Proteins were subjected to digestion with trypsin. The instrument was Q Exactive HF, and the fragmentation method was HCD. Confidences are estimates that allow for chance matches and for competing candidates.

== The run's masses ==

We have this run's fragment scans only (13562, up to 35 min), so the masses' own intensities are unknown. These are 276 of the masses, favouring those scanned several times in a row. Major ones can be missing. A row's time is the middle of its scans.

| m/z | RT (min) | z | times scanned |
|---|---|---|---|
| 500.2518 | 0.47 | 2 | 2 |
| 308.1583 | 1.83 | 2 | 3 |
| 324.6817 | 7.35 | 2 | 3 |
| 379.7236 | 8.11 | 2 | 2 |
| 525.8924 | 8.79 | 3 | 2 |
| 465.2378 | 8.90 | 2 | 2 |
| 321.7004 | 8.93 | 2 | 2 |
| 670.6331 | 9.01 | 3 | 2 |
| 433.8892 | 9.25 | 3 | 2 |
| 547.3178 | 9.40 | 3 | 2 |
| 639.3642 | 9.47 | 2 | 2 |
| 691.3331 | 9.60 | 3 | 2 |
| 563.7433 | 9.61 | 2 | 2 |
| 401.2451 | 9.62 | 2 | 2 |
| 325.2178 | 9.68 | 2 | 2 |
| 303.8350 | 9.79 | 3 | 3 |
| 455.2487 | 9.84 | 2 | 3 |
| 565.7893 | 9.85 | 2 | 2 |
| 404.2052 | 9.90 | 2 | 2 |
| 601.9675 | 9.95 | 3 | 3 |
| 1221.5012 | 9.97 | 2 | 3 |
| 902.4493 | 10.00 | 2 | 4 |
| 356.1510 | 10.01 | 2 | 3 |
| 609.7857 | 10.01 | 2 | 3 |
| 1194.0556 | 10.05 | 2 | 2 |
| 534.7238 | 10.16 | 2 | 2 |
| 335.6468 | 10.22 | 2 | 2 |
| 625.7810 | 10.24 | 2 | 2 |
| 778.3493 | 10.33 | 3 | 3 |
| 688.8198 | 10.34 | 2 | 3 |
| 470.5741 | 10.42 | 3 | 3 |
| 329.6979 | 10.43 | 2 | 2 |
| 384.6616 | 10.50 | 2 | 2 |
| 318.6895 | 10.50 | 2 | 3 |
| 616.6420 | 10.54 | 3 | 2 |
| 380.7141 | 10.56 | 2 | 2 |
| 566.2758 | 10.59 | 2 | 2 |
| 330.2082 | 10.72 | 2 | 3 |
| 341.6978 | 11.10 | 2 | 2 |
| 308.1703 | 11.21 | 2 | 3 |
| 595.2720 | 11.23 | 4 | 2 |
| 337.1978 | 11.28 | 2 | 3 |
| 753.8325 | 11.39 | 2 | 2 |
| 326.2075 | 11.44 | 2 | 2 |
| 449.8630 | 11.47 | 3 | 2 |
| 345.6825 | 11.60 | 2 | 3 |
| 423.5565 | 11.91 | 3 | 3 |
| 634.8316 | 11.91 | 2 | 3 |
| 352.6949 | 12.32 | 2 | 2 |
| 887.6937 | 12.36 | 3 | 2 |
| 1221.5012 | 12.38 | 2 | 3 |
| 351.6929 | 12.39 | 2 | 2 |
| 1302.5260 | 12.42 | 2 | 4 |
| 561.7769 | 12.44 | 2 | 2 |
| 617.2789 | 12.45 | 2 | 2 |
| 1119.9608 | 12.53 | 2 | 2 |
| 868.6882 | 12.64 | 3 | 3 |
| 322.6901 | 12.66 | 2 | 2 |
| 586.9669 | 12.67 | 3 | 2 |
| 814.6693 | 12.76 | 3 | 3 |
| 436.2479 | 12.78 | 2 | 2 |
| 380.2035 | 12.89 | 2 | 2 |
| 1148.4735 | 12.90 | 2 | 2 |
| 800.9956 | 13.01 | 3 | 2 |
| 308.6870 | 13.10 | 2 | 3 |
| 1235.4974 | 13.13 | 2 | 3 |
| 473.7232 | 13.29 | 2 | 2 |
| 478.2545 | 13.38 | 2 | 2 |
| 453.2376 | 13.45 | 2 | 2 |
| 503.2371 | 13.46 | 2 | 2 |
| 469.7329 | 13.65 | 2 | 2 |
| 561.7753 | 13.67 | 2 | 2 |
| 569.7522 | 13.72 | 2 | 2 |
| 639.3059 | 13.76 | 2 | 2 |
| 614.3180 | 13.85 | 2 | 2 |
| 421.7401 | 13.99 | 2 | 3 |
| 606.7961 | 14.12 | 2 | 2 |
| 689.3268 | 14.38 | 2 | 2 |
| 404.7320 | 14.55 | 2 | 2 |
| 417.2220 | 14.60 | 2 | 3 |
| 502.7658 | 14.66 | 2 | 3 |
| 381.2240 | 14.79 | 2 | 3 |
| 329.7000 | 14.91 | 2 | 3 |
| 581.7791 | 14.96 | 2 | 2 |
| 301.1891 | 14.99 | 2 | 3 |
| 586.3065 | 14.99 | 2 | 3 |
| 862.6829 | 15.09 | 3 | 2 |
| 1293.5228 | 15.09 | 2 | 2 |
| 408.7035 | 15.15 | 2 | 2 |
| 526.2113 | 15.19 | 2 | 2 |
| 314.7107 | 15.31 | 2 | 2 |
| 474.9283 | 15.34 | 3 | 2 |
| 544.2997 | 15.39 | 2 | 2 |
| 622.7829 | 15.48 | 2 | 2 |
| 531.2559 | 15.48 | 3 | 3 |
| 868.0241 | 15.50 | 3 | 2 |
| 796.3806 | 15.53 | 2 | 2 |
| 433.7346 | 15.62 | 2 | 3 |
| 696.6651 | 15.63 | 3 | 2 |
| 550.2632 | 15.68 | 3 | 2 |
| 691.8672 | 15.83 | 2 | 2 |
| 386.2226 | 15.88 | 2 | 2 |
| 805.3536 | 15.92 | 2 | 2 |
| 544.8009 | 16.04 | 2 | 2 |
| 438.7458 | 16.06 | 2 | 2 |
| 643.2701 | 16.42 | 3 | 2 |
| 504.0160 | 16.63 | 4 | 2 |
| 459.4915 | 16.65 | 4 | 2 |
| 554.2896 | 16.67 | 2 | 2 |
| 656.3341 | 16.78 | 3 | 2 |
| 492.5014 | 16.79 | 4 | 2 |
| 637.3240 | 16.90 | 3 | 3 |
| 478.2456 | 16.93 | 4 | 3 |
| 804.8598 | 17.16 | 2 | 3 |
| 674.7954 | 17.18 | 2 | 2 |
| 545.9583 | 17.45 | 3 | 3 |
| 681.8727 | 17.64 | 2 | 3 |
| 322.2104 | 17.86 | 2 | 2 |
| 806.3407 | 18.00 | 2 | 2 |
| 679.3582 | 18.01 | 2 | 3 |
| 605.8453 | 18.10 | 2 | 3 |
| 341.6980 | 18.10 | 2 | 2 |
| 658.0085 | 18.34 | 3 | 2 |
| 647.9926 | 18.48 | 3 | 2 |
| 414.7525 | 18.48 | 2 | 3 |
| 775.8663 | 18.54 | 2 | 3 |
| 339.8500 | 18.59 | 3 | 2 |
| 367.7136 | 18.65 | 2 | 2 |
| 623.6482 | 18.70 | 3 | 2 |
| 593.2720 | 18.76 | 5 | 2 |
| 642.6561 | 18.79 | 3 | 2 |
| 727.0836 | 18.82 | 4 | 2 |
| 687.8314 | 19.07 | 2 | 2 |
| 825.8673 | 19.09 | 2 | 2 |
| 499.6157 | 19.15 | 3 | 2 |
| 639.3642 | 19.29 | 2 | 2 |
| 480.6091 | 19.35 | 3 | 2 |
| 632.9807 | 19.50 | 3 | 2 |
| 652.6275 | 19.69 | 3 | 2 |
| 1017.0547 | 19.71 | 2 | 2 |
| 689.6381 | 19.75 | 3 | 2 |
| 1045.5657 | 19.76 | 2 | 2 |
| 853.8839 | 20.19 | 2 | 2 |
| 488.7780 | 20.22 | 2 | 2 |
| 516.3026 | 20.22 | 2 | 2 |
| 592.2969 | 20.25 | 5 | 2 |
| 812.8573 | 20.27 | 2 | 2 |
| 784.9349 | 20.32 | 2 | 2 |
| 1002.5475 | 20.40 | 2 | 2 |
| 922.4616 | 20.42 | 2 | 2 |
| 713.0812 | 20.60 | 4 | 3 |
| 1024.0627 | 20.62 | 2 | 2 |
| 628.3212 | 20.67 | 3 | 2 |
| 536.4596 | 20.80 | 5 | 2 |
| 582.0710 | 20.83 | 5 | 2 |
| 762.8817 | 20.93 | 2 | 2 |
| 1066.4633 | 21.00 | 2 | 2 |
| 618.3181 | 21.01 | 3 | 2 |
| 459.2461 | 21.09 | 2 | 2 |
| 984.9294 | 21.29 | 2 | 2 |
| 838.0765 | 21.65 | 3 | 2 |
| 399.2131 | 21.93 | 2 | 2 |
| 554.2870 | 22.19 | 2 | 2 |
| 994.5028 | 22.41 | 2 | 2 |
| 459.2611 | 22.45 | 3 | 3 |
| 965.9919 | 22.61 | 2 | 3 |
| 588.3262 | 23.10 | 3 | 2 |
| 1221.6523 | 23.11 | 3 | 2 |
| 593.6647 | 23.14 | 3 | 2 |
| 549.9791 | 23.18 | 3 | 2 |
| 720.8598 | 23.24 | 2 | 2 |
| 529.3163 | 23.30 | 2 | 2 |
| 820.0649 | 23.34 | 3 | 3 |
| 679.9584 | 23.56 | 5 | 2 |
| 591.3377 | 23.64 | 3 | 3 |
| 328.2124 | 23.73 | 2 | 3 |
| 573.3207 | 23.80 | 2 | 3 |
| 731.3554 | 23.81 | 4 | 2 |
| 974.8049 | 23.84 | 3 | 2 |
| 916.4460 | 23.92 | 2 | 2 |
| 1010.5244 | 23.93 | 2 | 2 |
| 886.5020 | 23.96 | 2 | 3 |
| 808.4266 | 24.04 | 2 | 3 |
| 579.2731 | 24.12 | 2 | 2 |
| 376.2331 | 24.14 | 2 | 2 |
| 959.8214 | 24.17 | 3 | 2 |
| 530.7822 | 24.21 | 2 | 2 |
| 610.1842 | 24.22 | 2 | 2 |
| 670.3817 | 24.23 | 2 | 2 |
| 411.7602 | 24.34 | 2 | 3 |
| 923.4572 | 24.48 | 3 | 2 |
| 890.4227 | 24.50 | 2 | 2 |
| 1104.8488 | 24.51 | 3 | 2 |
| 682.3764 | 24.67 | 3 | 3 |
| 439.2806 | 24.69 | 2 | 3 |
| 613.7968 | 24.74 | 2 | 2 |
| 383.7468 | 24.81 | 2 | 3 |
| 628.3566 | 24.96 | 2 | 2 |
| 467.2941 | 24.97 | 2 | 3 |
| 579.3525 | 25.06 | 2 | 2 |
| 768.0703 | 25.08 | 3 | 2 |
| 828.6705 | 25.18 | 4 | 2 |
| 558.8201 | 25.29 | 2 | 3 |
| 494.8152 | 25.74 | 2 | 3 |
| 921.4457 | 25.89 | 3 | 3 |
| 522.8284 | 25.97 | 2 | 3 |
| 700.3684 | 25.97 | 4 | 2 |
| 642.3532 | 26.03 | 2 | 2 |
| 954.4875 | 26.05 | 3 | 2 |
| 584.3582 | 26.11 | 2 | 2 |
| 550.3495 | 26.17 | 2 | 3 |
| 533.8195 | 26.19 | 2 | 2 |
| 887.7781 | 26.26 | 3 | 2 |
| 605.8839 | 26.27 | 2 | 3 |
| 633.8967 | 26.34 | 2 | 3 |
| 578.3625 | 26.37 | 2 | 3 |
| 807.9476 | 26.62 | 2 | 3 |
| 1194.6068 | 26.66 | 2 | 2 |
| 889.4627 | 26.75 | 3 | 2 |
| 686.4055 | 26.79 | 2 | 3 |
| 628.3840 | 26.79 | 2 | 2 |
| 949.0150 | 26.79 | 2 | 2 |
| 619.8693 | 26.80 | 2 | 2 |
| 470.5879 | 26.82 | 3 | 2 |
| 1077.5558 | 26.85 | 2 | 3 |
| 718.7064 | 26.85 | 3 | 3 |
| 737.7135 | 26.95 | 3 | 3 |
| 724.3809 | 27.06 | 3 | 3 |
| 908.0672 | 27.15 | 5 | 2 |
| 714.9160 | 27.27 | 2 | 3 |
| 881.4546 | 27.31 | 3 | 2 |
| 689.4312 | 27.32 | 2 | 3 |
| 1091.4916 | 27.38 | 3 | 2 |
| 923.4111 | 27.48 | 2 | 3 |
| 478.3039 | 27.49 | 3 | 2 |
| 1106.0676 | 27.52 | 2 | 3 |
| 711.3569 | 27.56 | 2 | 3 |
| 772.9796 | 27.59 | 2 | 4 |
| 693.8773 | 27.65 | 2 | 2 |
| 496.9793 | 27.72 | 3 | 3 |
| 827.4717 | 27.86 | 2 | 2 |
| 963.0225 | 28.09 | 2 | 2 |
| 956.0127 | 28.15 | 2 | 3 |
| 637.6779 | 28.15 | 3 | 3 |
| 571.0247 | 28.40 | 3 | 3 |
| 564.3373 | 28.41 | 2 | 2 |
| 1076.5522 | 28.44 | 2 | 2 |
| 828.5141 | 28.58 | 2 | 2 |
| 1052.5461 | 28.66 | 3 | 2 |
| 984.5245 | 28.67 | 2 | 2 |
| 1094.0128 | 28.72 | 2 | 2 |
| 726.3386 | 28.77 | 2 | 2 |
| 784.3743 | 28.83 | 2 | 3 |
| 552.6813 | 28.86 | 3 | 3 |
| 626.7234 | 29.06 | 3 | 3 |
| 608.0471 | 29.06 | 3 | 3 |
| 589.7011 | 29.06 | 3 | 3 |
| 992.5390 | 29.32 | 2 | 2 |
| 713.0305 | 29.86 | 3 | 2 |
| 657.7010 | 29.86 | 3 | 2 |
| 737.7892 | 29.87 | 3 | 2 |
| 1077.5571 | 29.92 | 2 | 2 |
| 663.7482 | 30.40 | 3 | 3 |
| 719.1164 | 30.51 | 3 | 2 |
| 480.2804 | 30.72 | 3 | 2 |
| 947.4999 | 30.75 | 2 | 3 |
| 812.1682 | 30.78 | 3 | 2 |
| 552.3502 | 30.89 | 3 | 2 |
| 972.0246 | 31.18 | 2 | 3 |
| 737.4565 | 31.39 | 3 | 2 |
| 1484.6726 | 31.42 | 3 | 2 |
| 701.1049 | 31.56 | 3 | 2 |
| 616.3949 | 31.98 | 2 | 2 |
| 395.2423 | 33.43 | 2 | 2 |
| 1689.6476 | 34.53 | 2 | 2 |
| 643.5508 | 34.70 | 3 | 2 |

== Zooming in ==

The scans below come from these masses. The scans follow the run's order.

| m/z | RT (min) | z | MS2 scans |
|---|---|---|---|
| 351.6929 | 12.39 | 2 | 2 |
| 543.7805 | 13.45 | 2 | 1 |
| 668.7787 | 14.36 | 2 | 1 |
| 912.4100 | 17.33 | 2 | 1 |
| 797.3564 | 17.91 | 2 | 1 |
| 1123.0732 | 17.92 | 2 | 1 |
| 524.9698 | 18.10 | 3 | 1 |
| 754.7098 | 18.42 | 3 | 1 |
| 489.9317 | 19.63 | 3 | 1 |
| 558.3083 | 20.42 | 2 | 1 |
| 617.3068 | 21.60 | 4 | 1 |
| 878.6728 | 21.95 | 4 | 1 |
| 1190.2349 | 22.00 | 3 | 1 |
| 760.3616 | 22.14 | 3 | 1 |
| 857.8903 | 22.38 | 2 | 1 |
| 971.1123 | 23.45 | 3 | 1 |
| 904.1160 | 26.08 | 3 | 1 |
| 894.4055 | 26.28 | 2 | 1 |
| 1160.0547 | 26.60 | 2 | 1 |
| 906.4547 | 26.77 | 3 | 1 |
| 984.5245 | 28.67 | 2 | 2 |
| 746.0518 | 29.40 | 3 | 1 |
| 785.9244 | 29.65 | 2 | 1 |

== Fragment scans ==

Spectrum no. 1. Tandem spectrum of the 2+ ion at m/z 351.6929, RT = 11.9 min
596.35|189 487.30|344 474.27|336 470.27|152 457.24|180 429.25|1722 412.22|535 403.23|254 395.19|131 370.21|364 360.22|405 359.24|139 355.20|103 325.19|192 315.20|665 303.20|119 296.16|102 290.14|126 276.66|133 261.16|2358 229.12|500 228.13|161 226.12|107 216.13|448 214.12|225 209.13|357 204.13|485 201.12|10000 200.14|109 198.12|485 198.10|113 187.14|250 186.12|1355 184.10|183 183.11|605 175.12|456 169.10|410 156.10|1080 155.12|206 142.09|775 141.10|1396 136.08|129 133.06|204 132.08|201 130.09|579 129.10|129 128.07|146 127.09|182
Matches:
#1 LSPGSGGK	0.40
Annotation:
129.10	y1-H2O
130.09	y1-NH3
183.11	b2-H2O
186.12	y2-H2O
201.12	b2
204.13	y2
261.16	y3
355.20	b4

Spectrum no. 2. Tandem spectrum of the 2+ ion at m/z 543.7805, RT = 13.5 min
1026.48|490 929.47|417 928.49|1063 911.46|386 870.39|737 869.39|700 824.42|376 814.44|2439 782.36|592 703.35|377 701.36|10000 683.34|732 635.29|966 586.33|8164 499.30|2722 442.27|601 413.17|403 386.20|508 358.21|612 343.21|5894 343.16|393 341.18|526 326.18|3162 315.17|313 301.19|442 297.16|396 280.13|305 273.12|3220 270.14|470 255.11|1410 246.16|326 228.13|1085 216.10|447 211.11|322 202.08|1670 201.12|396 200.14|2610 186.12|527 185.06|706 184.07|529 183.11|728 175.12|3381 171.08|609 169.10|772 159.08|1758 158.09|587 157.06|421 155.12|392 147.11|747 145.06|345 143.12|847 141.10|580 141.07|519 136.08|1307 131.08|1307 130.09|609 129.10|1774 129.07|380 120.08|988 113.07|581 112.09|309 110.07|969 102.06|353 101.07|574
Matches:
#1 ASNLDSGVPAR	0.75
Annotation:
112.09	imm(R-NH3)
131.08	a2
141.07	b2-H2O
141.10	PA-CO internal
145.06	SG internal
158.09	y1-NH3
159.08	b2
169.10	PA internal
175.12	y1
184.07	SN-H2O internal
200.14	NL-CO internal
202.08	SN internal
228.13	NL internal
246.16	y2
255.11	b3-H2O
273.12	b3
297.16	SNL-H2O internal
315.17	SNL internal
326.18	y3-NH3
341.18	SGVP internal
343.21	y3
358.21	a4
386.20	b4
442.27	y4
499.30	y5
586.33	y6
683.34	y7-H2O
701.36	y7
814.44	y8
911.46	y9-NH3
928.49	y9

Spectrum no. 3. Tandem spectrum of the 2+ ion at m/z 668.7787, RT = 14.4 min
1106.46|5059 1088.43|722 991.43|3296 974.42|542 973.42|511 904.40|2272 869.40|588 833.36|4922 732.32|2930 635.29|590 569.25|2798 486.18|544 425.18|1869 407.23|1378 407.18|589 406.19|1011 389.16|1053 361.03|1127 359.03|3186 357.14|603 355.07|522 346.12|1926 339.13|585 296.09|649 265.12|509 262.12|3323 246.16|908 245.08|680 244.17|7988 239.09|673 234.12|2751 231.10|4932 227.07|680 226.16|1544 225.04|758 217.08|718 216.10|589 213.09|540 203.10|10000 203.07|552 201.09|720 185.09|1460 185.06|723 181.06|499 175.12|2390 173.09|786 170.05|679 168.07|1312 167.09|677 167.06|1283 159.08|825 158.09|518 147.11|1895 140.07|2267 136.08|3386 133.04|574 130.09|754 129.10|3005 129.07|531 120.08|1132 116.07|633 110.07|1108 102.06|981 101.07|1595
Matches:
#1 TEDSATYYC(+57.02)AR	0.99
Annotation:
102.06	imm(E)
133.04	imm(C(cam))
136.08	imm(Y)
158.09	y1-NH3
159.08	SA internal
173.09	AT internal
175.12	y1
185.06	DS-H2O internal
203.07	DS internal
203.10	a2
213.09	b2-H2O
217.08	ED-CO internal
227.07	ED-H2O internal
231.10	b2
245.08	ED internal
246.16	y2
265.12	TY internal
346.12	b3
389.16	y3-NH3
406.19	y3
486.18	b5-H2O
569.25	y4
732.32	y5
833.36	y6
904.40	y7
973.42	y8-H2O
974.42	y8-H2O 13C
991.43	y8
1106.46	y9

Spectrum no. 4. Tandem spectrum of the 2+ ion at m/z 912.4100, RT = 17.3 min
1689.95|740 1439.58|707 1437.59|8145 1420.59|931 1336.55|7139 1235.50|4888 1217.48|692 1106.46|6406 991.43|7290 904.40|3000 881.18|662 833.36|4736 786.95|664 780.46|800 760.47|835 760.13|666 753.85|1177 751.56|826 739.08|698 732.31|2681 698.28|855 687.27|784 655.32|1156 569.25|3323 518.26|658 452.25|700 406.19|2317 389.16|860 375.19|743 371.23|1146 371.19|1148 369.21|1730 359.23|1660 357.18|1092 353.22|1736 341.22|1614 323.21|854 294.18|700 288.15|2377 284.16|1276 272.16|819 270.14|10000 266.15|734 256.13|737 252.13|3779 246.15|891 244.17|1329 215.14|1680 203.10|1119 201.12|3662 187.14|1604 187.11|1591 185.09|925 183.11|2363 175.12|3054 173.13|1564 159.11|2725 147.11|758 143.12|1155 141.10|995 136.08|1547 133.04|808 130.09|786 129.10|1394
Compared with scan 3, this peptide measures about 487.26 Da heavier. Shared peaks include that scan's y2, y3, y4, y5, y6, y7, y8 and y9.
Matches:
#1 LSSVTTEDSATYYC(+57.02)AR	0.75
Annotation:
133.04	imm(C(cam))
136.08	imm(Y)
159.11	SV-CO internal
173.13	a2
175.12	y1
183.11	b2-H2O
185.09	TT-H2O internal
187.11	SV internal
201.12	b2
203.10	TT internal
246.15	y2
270.14	b3-H2O
288.15	b3
369.21	b4-H2O
375.19	SSVT internal
389.16	y3-NH3
406.19	y3
569.25	y4
732.31	y5
833.36	y6
904.40	y7
991.43	y8
1106.46	y9
1217.48	y10-H2O
1235.50	y10
1336.55	y11
1437.59	y12

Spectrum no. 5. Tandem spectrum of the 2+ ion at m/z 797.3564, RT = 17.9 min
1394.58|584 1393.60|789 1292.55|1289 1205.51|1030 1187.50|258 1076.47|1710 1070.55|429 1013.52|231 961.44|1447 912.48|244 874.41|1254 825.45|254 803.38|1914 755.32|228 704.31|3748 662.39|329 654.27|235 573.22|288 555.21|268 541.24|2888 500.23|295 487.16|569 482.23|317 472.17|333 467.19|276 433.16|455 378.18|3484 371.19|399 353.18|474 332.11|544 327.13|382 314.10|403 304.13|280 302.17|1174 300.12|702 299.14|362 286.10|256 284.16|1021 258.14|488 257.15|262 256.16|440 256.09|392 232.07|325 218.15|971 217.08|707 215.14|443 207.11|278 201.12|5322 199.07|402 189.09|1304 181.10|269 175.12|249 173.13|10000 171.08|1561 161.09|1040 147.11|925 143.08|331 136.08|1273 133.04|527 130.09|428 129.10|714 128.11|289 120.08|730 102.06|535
Matches:
#1 SLTSEDSAVYYC(+57.02)AK	0.99
Annotation:
102.06	imm(E)
129.10	y1-H2O
130.09	y1-NH3
133.04	imm(C(cam))
136.08	imm(Y)
147.11	y1
161.09	TS-CO internal
171.08	TS-H2O internal
173.13	a2
189.09	TS internal
199.07	SE-H2O internal
201.12	b2
215.14	LT internal
217.08	SE internal
218.15	y2
232.07	C(+57.02)A internal
258.14	SAV internal
284.16	b3-H2O
299.14	YY-CO internal
302.17	b3
314.10	SED-H2O internal
327.13	YY internal
332.11	SED internal
371.19	b4-H2O
378.18	y3
433.16	TSED internal
487.16	YYC(+57.02) internal
500.23	b5-H2O
541.24	y4
704.31	y5
803.38	y6
874.41	y7
961.44	y8
1076.47	y9
1187.50	y10-H2O
1205.51	y10
1292.55	y11
1393.60	y12

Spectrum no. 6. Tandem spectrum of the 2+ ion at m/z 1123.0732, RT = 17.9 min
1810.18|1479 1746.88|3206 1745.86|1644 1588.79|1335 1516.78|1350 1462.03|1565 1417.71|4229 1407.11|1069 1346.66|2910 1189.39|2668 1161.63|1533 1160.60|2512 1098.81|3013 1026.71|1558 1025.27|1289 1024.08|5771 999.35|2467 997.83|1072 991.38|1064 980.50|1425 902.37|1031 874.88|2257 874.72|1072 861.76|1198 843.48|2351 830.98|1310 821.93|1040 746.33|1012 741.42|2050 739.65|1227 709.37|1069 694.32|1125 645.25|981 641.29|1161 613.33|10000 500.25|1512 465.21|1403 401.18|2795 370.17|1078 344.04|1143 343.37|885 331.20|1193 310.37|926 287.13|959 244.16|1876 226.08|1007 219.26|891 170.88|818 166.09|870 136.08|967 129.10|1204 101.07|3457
Matches:
#1 ASQNVGTAVAWYQQKPGQSPK	0.99
Annotation:
101.07	imm(Q)
129.10	y1-H2O
136.08	imm(Y)
244.16	y2
287.13	b3
331.20	y3
370.17	PGQS internal
401.18	b4
500.25	b5
613.33	y6
641.29	b7-NH3
709.37	y12++
741.42	y7
980.50	y9-NH3
1160.60	y10
1346.66	y11
1417.71	y12
1516.78	y13
1745.86	y16
1746.88	y16 13C

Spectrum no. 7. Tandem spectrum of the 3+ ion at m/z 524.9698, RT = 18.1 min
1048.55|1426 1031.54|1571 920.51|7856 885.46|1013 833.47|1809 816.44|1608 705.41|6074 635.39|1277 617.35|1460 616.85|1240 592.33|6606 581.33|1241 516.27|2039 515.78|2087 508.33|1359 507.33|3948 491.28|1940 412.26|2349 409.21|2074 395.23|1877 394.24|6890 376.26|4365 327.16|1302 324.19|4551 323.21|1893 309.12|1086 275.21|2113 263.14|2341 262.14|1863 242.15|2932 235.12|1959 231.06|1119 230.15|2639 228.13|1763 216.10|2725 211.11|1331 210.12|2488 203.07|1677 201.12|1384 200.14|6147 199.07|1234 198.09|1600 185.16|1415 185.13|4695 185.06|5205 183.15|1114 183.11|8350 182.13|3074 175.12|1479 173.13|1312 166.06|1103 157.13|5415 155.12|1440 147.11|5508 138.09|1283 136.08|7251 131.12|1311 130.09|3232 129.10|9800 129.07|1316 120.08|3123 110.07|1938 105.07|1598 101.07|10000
Matches:
#1 QVLALQSQLTDTKK	0.99
Annotation:
101.07	a1
129.10	y1-H2O
130.09	y1-NH3
147.11	y1
157.13	LA-CO internal
185.13	LA internal
198.09	QS-H2O internal
200.14	a2
210.12	b2-H2O
211.11	b2-NH3
216.10	QS internal
228.13	b2
230.15	TK internal
242.15	LQ internal
275.21	y2
323.21	b3-H2O
324.19	b3-NH3
376.26	y3
394.24	b4-H2O
395.23	b4-NH3
412.26	b4
491.28	y4
507.33	b5-H2O
515.78	y9-H2O++
516.27	y9-NH3++
581.33	y10++
592.33	y5
616.85	y11++
617.35	y11++ 13C
635.39	b6-H2O
705.41	y6
816.44	y7-NH3
833.47	y7
920.51	y8
1031.54	y9-NH3
1048.55	y9

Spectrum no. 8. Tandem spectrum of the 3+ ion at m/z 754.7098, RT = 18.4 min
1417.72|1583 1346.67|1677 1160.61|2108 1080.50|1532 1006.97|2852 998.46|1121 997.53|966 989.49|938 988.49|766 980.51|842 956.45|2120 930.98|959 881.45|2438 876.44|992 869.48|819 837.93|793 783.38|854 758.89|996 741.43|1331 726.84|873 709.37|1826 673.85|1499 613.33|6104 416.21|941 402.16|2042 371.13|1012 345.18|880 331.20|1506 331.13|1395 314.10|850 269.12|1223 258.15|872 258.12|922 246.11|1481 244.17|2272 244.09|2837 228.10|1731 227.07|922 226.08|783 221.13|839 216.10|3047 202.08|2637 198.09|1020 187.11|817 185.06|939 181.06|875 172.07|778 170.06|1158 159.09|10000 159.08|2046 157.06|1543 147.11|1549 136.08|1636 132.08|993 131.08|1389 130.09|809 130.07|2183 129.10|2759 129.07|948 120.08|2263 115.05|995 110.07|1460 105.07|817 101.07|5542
Matches:
#1 ASQDVSSAVAWYQQKPGQSPK	0.75
Annotation:
101.07	imm(Q)
129.10	y1-H2O
130.09	y1-NH3
131.08	a2
136.08	imm(Y)
147.11	y1
159.08	b2
159.09	imm(W)
187.11	VS internal
198.09	SQ-H2O internal
216.10	SQ internal
221.13	y4-H2O++
228.10	SSA-H2O internal
244.09	QD internal
244.17	y2
246.11	SSA internal
258.12	AW internal
258.15	SAV internal
269.12	b3-H2O
331.13	SQD internal
331.20	y3
345.18	VSSA internal
402.16	b4
613.33	y6
673.85	y11++
709.37	y12++
741.43	y7
758.89	y13++
837.93	y15++
869.48	y8
881.45	y16++
930.98	y17++
980.51	y9-NH3
988.49	y18++
997.53	y9
1160.61	y10
1346.67	y11
1417.72	y12

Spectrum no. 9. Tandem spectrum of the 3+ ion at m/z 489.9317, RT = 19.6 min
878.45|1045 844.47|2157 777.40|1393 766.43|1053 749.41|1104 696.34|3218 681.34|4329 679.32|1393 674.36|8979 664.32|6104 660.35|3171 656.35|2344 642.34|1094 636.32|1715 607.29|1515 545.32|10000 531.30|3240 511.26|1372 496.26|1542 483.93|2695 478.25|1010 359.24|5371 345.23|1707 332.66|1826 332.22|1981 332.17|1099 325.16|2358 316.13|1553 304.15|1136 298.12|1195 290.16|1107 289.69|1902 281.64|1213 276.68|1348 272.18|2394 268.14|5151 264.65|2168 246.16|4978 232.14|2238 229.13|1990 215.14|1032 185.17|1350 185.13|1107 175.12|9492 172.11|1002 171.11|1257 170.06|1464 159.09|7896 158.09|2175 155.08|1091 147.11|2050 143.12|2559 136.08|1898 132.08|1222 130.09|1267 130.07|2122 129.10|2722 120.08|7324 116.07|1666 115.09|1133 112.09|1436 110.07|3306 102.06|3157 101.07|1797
Matches:
#1 (+57.02)-QRPGQGLEWIAR	0.65
Annotation:
101.07	imm(Q)
102.06	imm(E)
112.09	imm(R-NH3)
143.12	GL-CO internal
155.08	PG internal
158.09	a1
159.09	imm(W)
171.11	GL internal
175.12	y1
185.13	IA internal
229.13	y2-NH3
246.16	y2
264.65	y4-NH3++
298.12	EW-H2O internal
304.15	b5-NH3++
316.13	EW internal
325.16	b2-NH3
332.17	b6-H2O++
332.66	b6-NH3++
359.24	y3
478.25	b4-H2O
483.93	prec-H2O+++
496.26	b4
545.32	y4
607.29	b5-NH3
656.35	y5-H2O
664.32	b6-NH3
674.36	y5
681.34	b6
777.40	b7-NH3
844.47	y7

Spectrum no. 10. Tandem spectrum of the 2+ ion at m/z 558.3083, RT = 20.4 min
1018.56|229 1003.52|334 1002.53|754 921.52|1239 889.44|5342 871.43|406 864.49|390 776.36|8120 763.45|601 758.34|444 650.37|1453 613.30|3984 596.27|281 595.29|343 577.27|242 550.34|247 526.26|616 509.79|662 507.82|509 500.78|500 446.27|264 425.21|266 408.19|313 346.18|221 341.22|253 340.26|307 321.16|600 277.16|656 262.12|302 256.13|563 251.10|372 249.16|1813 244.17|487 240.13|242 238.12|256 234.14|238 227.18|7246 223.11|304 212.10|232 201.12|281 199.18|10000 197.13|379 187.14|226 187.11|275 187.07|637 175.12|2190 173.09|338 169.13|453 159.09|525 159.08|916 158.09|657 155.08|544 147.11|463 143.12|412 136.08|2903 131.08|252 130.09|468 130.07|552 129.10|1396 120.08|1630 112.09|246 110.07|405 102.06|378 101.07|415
Matches:
#1 LLIYSTSYR	0.75
Annotation:
112.09	imm(R-NH3)
136.08	imm(Y)
158.09	y1-NH3
175.12	y1
199.18	a2
223.11	YS-CO internal
227.18	b2
249.16	IY-CO internal
251.10	YS internal
277.16	IY internal
321.16	y2-NH3
340.26	b3
408.19	y3-NH3
425.21	y3
526.26	y4
595.29	y5-H2O
596.27	y5-NH3
613.30	y5
758.34	y6-H2O
776.36	y6
871.43	y7-H2O
889.44	y7
1002.53	y8

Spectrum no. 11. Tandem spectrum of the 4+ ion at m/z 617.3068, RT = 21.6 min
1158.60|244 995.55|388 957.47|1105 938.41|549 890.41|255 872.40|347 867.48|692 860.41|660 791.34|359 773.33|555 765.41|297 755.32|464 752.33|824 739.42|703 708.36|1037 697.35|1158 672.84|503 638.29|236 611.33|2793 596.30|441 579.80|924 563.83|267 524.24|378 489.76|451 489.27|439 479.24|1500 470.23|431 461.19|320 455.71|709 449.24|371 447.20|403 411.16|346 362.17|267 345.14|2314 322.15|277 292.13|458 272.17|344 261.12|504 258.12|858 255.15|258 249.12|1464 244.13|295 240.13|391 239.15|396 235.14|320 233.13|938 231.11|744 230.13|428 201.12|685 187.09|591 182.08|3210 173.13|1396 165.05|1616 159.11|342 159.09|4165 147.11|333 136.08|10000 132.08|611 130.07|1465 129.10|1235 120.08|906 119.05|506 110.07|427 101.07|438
Matches:
#1 ASDHINNWLAWYQQKPGNAPR	0.99
Annotation:
101.07	imm(Q)
110.07	imm(H)
136.08	imm(Y)
159.09	imm(W)
230.13	AW-CO internal
249.12	y5-NH3++
255.15	y2-NH3
258.12	AW internal
272.17	y2
292.13	YQ internal
411.16	b4
461.19	b8-NH3++
479.24	HINN internal
489.76	y9-NH3++
524.24	b5
579.80	y10++
611.33	y6
638.29	b6
672.84	y11++
708.36	y12++
739.42	y7
752.33	b7
867.48	y8
938.41	b8
995.55	y9
1158.60	y10

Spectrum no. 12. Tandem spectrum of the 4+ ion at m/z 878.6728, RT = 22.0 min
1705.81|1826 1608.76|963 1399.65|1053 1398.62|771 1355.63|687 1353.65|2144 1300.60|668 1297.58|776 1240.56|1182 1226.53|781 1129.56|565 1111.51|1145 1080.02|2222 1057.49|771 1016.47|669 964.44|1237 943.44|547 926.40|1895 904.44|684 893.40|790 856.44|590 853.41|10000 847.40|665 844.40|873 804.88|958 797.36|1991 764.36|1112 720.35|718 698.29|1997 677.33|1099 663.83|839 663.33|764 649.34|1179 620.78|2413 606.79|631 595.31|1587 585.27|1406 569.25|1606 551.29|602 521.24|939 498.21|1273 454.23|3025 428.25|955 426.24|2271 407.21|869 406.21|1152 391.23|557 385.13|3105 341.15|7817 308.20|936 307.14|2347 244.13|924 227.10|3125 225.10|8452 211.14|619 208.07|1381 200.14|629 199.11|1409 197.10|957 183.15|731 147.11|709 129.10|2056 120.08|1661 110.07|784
Matches:
#1 SHC(+57.02)IAEVEKDAIPENLPPLTADFAEDKDVC(+57.02)K	0.99
Annotation:
110.07	imm(H)
120.08	imm(F)
129.10	y1-H2O
147.11	y1
183.15	IP-CO internal
197.10	a2
199.11	PE-CO internal
211.14	IP internal
225.10	b2
227.10	PE internal
244.13	KD internal
307.14	y2
308.20	LPP internal
341.15	PEN internal
385.13	b3
406.21	y3
428.25	KDAI internal
454.23	IPEN internal
498.21	b4
521.24	y4
569.25	b5
585.27	b10++
595.31	PPLTAD internal
620.78	b11++
649.34	y5
677.33	b12++
698.29	b6
720.35	y19+++
764.36	y6
797.36	b7
804.88	y14++
844.40	y15-H2O++
847.40	b15++
853.41	y15++
893.40	y7
926.40	b8
964.44	y8
1080.02	y19++
1111.51	y9
1226.53	y10
1240.56	b11
1297.58	y11
1353.65	b12
1398.62	y12
1608.76	y14
1705.81	y15

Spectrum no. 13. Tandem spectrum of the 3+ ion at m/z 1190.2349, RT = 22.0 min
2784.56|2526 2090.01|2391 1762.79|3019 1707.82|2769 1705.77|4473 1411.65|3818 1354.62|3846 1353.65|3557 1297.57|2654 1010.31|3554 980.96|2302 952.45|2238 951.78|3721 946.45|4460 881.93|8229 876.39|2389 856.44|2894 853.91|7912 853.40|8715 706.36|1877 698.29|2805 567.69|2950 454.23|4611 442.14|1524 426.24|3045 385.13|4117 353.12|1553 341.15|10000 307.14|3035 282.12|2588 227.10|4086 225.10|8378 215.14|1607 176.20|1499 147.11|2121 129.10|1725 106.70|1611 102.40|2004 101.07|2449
Matches:
#1 SHC(+57.02)IAEVEKDAIPENLPPLTADFAEDK(+57.02)DVC(+57.02)K	0.10
#2 SHC(+57.02)IAEVEKDAIPE(+57.02)NLPPLTADFAEDKDVC(+57.02)K	0.10
#3 SHC(+57.02)IAEVEKDAIPENLPPLTADFAEDKD(+57.02)VC(+57.02)K	0.10
These differ only in where the modification sits.
Annotation for the first candidate:
129.10	y1-H2O
147.11	y1
225.10	b2
307.14	y2
341.15	PEN internal
385.13	b3
454.23	IPEN internal
698.29	b6
706.36	y5
881.93	y15++
952.45	b17++
1353.65	b12
1354.62	y11

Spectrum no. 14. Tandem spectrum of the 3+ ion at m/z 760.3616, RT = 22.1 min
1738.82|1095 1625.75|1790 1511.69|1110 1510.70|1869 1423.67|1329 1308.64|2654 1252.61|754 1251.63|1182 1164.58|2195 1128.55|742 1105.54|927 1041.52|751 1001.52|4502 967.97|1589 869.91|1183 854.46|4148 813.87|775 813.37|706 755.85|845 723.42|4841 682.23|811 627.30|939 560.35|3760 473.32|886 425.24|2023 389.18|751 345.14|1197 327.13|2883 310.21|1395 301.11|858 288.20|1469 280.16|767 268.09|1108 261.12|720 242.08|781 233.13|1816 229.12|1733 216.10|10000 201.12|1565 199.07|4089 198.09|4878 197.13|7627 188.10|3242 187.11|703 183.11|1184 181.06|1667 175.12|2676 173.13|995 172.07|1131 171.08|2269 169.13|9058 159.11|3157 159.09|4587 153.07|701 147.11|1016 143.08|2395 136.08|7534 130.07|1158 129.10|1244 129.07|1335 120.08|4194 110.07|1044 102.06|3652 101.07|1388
Matches:
#1 NTEPVLDSDGSYFMYSK(+57.02)LR	0.90
Annotation:
102.06	imm(E)
120.08	imm(F)
136.08	imm(Y)
169.13	PV-CO internal
175.12	y1
188.10	a2
197.13	PV internal
198.09	b2-H2O
199.07	b2-NH3
201.12	LD-CO internal
216.10	b2
229.12	LD internal
288.20	y2
310.21	PVL internal
327.13	b3-H2O
345.14	b3
425.24	PVLD internal
473.32	y3
560.35	y4
627.30	PVLDSD internal
723.42	y5
755.85	y12++
813.37	y13++
813.87	y13++ 13C
854.46	y6
869.91	y14++
967.97	y16++
1001.52	y7
1164.58	y8
1251.63	y9
1308.64	y10
1423.67	y11
1510.70	y12
1625.75	y13
1738.82	y14

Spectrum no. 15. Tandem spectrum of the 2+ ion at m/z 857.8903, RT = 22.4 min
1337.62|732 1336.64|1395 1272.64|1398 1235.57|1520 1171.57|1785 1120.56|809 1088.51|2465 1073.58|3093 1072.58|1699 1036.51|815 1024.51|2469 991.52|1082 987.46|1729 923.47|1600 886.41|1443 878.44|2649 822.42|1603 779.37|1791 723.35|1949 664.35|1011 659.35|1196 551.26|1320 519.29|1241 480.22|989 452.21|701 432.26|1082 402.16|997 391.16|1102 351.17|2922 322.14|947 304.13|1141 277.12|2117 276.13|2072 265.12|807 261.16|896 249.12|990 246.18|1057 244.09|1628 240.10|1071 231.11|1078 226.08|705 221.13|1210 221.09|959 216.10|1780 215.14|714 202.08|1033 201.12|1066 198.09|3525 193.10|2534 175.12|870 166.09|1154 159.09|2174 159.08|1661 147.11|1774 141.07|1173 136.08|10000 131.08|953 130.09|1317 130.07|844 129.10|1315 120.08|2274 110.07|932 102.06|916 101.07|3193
Matches:
#1 ASGYTFTTYGM(+15.99)SWVK	0.99
Annotation:
120.08	imm(F)
129.10	y1-H2O
130.09	y1-NH3
131.08	a2
136.08	imm(Y)
141.07	b2-H2O
147.11	y1
159.08	b2
159.09	imm(W)
193.10	GY-CO internal
198.09	b3-H2O
216.10	b3
221.09	GY internal
221.13	TF-CO internal
231.11	TF-H2O internal
246.18	y2
249.12	TF internal
265.12	YT internal
304.13	GYT-H2O internal
322.14	GYT internal
432.26	y3
452.21	a5
480.22	b5
519.29	y4
659.35	y6-CH4SO
723.35	y6
886.41	y7
923.47	y8-CH4SO
987.46	y8
1024.51	y9-CH4SO
1088.51	y9
1171.57	y10-CH4SO
1235.57	y10
1336.64	y11

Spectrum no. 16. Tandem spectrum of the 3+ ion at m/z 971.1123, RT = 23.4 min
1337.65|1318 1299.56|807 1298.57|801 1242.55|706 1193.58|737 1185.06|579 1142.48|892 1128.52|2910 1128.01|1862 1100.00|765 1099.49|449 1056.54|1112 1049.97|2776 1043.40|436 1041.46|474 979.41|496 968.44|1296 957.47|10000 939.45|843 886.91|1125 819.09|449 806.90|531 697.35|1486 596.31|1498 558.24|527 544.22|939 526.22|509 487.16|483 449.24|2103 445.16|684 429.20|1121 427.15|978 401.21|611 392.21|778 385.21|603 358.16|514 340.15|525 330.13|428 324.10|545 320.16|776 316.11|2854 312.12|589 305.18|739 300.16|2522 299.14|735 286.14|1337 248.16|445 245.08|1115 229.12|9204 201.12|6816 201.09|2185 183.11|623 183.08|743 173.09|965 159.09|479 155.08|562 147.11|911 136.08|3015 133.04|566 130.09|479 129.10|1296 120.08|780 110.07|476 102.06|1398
Matches:
#1 VEAEDLGVYYC(+57.02)FQGSHVPYTFGSGTK	0.75
Annotation:
102.06	imm(E)
110.07	imm(H)
120.08	imm(F)
129.10	y1-H2O
130.09	y1-NH3
133.04	imm(C(cam))
136.08	imm(Y)
147.11	y1
173.09	EA-CO internal
183.08	EA-H2O internal
201.09	EA internal
201.12	a2
229.12	b2
245.08	ED internal
248.16	y2
286.14	DLG internal
300.16	b3
305.18	y3
312.12	EAE-H2O internal
316.11	AED internal
320.16	GVY internal
324.10	YC(+57.02) internal
330.13	EAE internal
340.15	EDL-H2O internal
358.16	EDL internal
385.21	DLGV internal
392.21	y4
401.21	a4
429.20	b4
445.16	EAED internal
449.24	y5
526.22	b5-H2O
544.22	b5
596.31	y6
697.35	y7
806.90	y15++
886.91	y16++
939.45	y9-H2O
957.47	y9
968.44	y17++
1041.46	y18-NH3++
1049.97	y18++
1056.54	y10
1099.49	y19++
1100.00	y19++ 13C
1128.01	y20++
1128.52	y20++ 13C
1193.58	y11
1299.56	b11
1337.65	y13

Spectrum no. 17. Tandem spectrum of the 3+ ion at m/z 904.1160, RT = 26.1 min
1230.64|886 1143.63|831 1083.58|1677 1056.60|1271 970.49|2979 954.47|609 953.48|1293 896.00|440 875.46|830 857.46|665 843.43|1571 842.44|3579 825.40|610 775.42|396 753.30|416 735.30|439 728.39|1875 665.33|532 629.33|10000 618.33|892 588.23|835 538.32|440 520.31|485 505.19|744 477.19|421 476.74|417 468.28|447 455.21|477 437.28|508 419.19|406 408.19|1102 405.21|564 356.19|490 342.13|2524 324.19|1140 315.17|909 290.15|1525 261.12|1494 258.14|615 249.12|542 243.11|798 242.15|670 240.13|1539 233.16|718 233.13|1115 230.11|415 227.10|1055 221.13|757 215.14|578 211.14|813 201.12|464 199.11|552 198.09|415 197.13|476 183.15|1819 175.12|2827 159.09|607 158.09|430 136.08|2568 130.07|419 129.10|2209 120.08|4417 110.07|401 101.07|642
Matches:
#1 EKPYFPIPEDYTFIQNVPLEDR	0.99
Annotation:
101.07	imm(Q)
120.08	imm(F)
136.08	imm(Y)
158.09	y1-NH3
175.12	y1
183.15	PI-CO internal
197.13	VP internal
199.11	PE-CO internal
211.14	PI internal
221.13	TF-CO internal
227.10	PE internal
233.13	PY-CO internal
240.13	b2-H2O
242.15	IQ internal
243.11	QN internal
249.12	TF internal
258.14	b2
261.12	PY internal
290.15	y2
315.17	y5++
342.13	PED internal
356.19	IQN internal
408.19	PYF internal
419.19	y3
455.21	IPED internal
476.74	y8-H2O++
505.19	PEDY internal
618.33	PYFPI internal
629.33	y5
665.33	b5
728.39	y6
825.40	y7-NH3
842.44	y7
857.46	b7-H2O
875.46	b7
970.49	y8
1083.58	y9
1230.64	y10

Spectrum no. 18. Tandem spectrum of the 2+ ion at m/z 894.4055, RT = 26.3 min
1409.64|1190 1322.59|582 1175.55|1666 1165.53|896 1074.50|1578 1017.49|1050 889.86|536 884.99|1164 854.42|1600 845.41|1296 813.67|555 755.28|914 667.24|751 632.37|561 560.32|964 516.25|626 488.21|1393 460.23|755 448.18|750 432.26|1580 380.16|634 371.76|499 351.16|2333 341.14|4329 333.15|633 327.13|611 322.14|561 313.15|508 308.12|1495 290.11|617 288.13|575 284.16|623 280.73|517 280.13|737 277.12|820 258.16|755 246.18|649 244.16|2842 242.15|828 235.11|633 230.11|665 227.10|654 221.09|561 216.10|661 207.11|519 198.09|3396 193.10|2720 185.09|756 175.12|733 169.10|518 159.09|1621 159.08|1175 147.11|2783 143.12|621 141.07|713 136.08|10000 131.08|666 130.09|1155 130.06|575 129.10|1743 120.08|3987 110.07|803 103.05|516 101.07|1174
Matches:
#1 ASGYSFTGYYMQWVK	0.75
Annotation:
101.07	imm(Q)
120.08	imm(F)
129.10	y1-H2O
130.09	y1-NH3
131.08	a2
136.08	imm(Y)
141.07	b2-H2O
147.11	y1
159.08	b2
159.09	imm(W)
193.10	GY-CO internal
198.09	b3-H2O
207.11	SF-CO internal
216.10	b3
221.09	GY internal
235.11	SF internal
246.18	y2
290.11	SGY-H2O internal
308.12	SGY internal
322.14	TGY internal
432.26	y3
448.18	b5-H2O
560.32	y4
854.42	y6
1017.49	y7
1074.50	y8
1175.55	y9
1409.64	y11

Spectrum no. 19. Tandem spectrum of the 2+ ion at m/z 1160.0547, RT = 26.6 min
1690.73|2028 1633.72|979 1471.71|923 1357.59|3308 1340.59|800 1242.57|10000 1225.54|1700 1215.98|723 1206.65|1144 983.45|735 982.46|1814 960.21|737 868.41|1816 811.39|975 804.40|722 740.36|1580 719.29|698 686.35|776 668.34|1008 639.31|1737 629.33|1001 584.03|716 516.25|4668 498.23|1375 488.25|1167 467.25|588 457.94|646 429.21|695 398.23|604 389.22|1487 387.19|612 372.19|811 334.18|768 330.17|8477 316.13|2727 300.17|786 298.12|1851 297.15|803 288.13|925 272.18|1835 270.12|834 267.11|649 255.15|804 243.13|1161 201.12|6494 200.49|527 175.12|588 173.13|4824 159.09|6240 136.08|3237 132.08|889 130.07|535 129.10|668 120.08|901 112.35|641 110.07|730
Matches:
#1 SLEWIGYIDPYNGGTTYNQK	0.99
Annotation:
129.10	y1-H2O
136.08	imm(Y)
159.09	imm(W)
173.13	a2
201.12	b2
243.13	LE internal
272.18	WI-CO internal
288.13	EW-CO internal
298.12	EW-H2O internal
300.17	WI internal
316.13	EW internal
330.17	b3
334.18	IGY internal
372.19	y3-NH3
389.22	y3
488.25	a4
498.23	b4-H2O
516.25	b4
629.33	b5
668.34	b6-H2O
686.35	b6
811.39	y7
868.41	y8
982.46	y9
1225.54	y11-NH3
1242.57	y11
1340.59	y12-NH3
1357.59	y12
1633.72	y14

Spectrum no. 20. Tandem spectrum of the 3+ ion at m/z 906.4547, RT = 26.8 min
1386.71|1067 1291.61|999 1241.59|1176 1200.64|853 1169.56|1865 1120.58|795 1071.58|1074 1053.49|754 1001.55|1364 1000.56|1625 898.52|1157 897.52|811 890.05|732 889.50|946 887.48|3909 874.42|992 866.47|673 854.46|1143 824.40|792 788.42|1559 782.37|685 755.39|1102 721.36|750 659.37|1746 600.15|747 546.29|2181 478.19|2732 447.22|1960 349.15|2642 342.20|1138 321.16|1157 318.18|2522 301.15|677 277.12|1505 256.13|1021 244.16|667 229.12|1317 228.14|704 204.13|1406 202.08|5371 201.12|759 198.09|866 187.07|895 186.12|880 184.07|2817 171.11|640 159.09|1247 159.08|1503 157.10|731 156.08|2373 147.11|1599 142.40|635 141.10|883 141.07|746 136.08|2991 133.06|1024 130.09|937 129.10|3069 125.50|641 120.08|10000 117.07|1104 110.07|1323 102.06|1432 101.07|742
Matches:
#1 (+57.02)-SGFEPASLKEEVGEEAIVELVENGK	0.75
Annotation:
102.06	imm(E)
117.07	a1
120.08	imm(F)
129.10	y1-H2O
130.09	y1-NH3
141.07	AS-H2O internal
147.11	y1
157.10	VG internal
159.08	AS internal
184.07	b2-H2O
186.12	y2-H2O
187.07	GE internal
201.12	SL internal
202.08	b2
204.13	y2
229.12	EV internal
256.13	PAS internal
277.12	FE internal
301.15	y3-NH3
318.18	y3
321.16	a3
342.20	IVE internal
349.15	b3
447.22	y4
478.19	b4
546.29	y5
659.37	y6
788.42	y7
887.48	y8
1000.56	y9
1120.58	y21++
1200.64	y11
1386.71	y13

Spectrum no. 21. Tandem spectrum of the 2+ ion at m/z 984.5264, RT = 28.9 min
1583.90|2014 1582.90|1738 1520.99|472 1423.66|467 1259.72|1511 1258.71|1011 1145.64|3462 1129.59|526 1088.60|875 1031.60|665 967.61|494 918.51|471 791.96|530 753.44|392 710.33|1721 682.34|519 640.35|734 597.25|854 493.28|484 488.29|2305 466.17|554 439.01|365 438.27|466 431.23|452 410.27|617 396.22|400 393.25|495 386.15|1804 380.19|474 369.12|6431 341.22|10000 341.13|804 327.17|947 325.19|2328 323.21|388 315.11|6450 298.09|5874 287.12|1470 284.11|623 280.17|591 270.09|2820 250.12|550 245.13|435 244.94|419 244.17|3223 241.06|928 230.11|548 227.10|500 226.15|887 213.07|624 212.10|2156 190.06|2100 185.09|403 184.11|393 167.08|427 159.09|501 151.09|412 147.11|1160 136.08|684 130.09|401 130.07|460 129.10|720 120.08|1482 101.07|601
Matches:
#1 (+57.02)-C(+57.02)PAPNLLGGPSVFIFPPK	0.70
Annotation:
120.08	imm(F)
129.10	y1-H2O
130.09	y1-NH3
147.11	y1
167.08	PS-H2O internal
184.11	PN-CO internal
185.09	PS internal
190.06	a1
212.10	PN internal
226.15	y2-H2O
244.17	y2
245.13	FP internal
287.12	a2
315.11	b2
323.21	y3-H2O
325.19	PNL internal
341.22	y3
380.19	PAPN internal
386.15	b3
396.22	APNL internal
431.23	PSVF internal
438.27	PNLL internal
488.29	y4
493.28	PAPNL internal
597.25	b5
710.33	b6
791.96	y15++
1031.60	y9
1088.60	y10
1145.64	y11
1258.71	y12
1259.72	y12 13C
1582.90	y15
1583.90	y15 13C

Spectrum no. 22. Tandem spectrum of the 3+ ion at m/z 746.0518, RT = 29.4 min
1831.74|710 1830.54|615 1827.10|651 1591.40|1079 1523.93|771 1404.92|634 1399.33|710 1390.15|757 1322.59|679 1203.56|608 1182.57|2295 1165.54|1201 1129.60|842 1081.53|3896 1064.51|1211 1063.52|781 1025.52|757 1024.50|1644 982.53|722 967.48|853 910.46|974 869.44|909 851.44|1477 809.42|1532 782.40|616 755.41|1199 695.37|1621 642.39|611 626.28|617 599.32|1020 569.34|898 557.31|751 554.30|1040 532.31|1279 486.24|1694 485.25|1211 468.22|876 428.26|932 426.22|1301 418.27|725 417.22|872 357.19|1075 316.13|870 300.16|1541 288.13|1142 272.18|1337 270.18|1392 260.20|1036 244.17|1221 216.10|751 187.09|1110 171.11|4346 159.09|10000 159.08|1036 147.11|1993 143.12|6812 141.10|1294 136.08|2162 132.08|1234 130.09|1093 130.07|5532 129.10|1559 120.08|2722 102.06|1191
Matches:
#1 GLEWLGVIWTGGGTNYNSALK	0.99
Annotation:
102.06	imm(E)
129.10	y1-H2O
130.09	y1-NH3
136.08	imm(Y)
143.12	a2
147.11	y1
159.08	TG internal
159.09	imm(W)
171.11	b2
216.10	TN internal
260.20	y2
270.18	LGV internal
288.13	WT internal
300.16	b3
316.13	EW internal
418.27	y4
468.22	b4-H2O
486.24	b4
532.31	y5
599.32	b5
695.37	y6
755.41	b7
782.40	y15-NH3++
809.42	y7
910.46	y8
967.48	y9
1024.50	y10
1063.52	y11-H2O
1064.51	y11-NH3
1081.53	y11
1165.54	y12-NH3
1182.57	y12

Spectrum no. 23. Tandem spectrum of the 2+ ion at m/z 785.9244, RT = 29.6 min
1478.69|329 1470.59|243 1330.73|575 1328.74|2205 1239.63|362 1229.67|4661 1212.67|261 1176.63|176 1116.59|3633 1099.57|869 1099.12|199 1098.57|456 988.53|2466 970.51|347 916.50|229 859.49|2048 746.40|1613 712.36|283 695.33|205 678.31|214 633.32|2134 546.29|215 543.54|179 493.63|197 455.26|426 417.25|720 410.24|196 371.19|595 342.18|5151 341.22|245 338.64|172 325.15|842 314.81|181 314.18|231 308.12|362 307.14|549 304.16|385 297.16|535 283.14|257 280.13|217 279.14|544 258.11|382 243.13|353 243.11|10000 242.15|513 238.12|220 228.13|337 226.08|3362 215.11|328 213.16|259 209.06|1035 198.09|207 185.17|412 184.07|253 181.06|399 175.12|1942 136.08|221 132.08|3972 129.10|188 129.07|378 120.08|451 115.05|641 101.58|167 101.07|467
Matches:
#1 NQVLQELISELER	0.99
Annotation:
101.07	imm(Q)
175.12	y1
185.17	VL-CO internal
213.16	VL internal
215.11	a2
226.08	b2-NH3
228.13	QV internal
242.15	LQ internal
243.11	b2
258.11	QE internal
304.16	y2
314.18	a3
325.15	b3-NH3
341.22	QVL internal
342.18	b3
371.19	LQE internal
417.25	y3
455.26	b4
546.29	y4
633.32	y5
695.33	b6-NH3
712.36	b6
746.40	y6
859.49	y7
970.51	y8-H2O
988.53	y8
1098.57	y9-H2O
1099.57	y9-NH3
1116.59	y9
1229.67	y10
1328.74	y11

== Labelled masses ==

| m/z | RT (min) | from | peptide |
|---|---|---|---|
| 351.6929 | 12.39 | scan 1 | LSPGSGGK (only a guess) |
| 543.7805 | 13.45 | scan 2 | ASNLDSGVPAR (uncertain) |
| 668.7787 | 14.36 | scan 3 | TEDSATYYC(+57.02)AR |
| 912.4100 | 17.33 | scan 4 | LSSVTTEDSATYYC(+57.02)AR (uncertain) |
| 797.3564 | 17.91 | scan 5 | SLTSEDSAVYYC(+57.02)AK |
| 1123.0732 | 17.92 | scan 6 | ASQNVGTAVAWYQQKPGQSPK |
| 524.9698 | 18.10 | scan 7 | QVLALQSQLTDTKK |
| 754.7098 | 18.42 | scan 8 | ASQDVSSAVAWYQQKPGQSPK (uncertain) |
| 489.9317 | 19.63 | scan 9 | (+57.02)-QRPGQGLEWIAR (uncertain) |
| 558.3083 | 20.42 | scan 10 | LLIYSTSYR (uncertain) |
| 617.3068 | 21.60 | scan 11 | ASDHINNWLAWYQQKPGNAPR |
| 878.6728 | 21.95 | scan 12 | SHC(+57.02)IAEVEKDAIPENLPPLTADFAEDKDVC(+57.02)K |
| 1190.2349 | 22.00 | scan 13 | SHC(+57.02)IAEVEKDAIPENLPPLTADFAEDK(+57.02)DVC(+57.02)K (only a guess) |
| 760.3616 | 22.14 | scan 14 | NTEPVLDSDGSYFMYSK(+57.02)LR |
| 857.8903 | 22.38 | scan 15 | ASGYTFTTYGM(+15.99)SWVK |
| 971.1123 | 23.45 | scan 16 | VEAEDLGVYYC(+57.02)FQGSHVPYTFGSGTK (uncertain) |
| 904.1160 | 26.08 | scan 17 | EKPYFPIPEDYTFIQNVPLEDR |
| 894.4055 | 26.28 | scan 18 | ASGYSFTGYYMQWVK (uncertain) |
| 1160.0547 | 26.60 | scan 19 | SLEWIGYIDPYNGGTTYNQK |
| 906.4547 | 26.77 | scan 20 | (+57.02)-SGFEPASLKEEVGEEAIVELVENGK (uncertain) |
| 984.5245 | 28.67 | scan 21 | (+57.02)-C(+57.02)PAPNLLGGPSVFIFPPK (uncertain) |
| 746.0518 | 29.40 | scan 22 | GLEWLGVIWTGGGTNYNSALK |
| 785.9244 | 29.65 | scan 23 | NQVLQELISELER |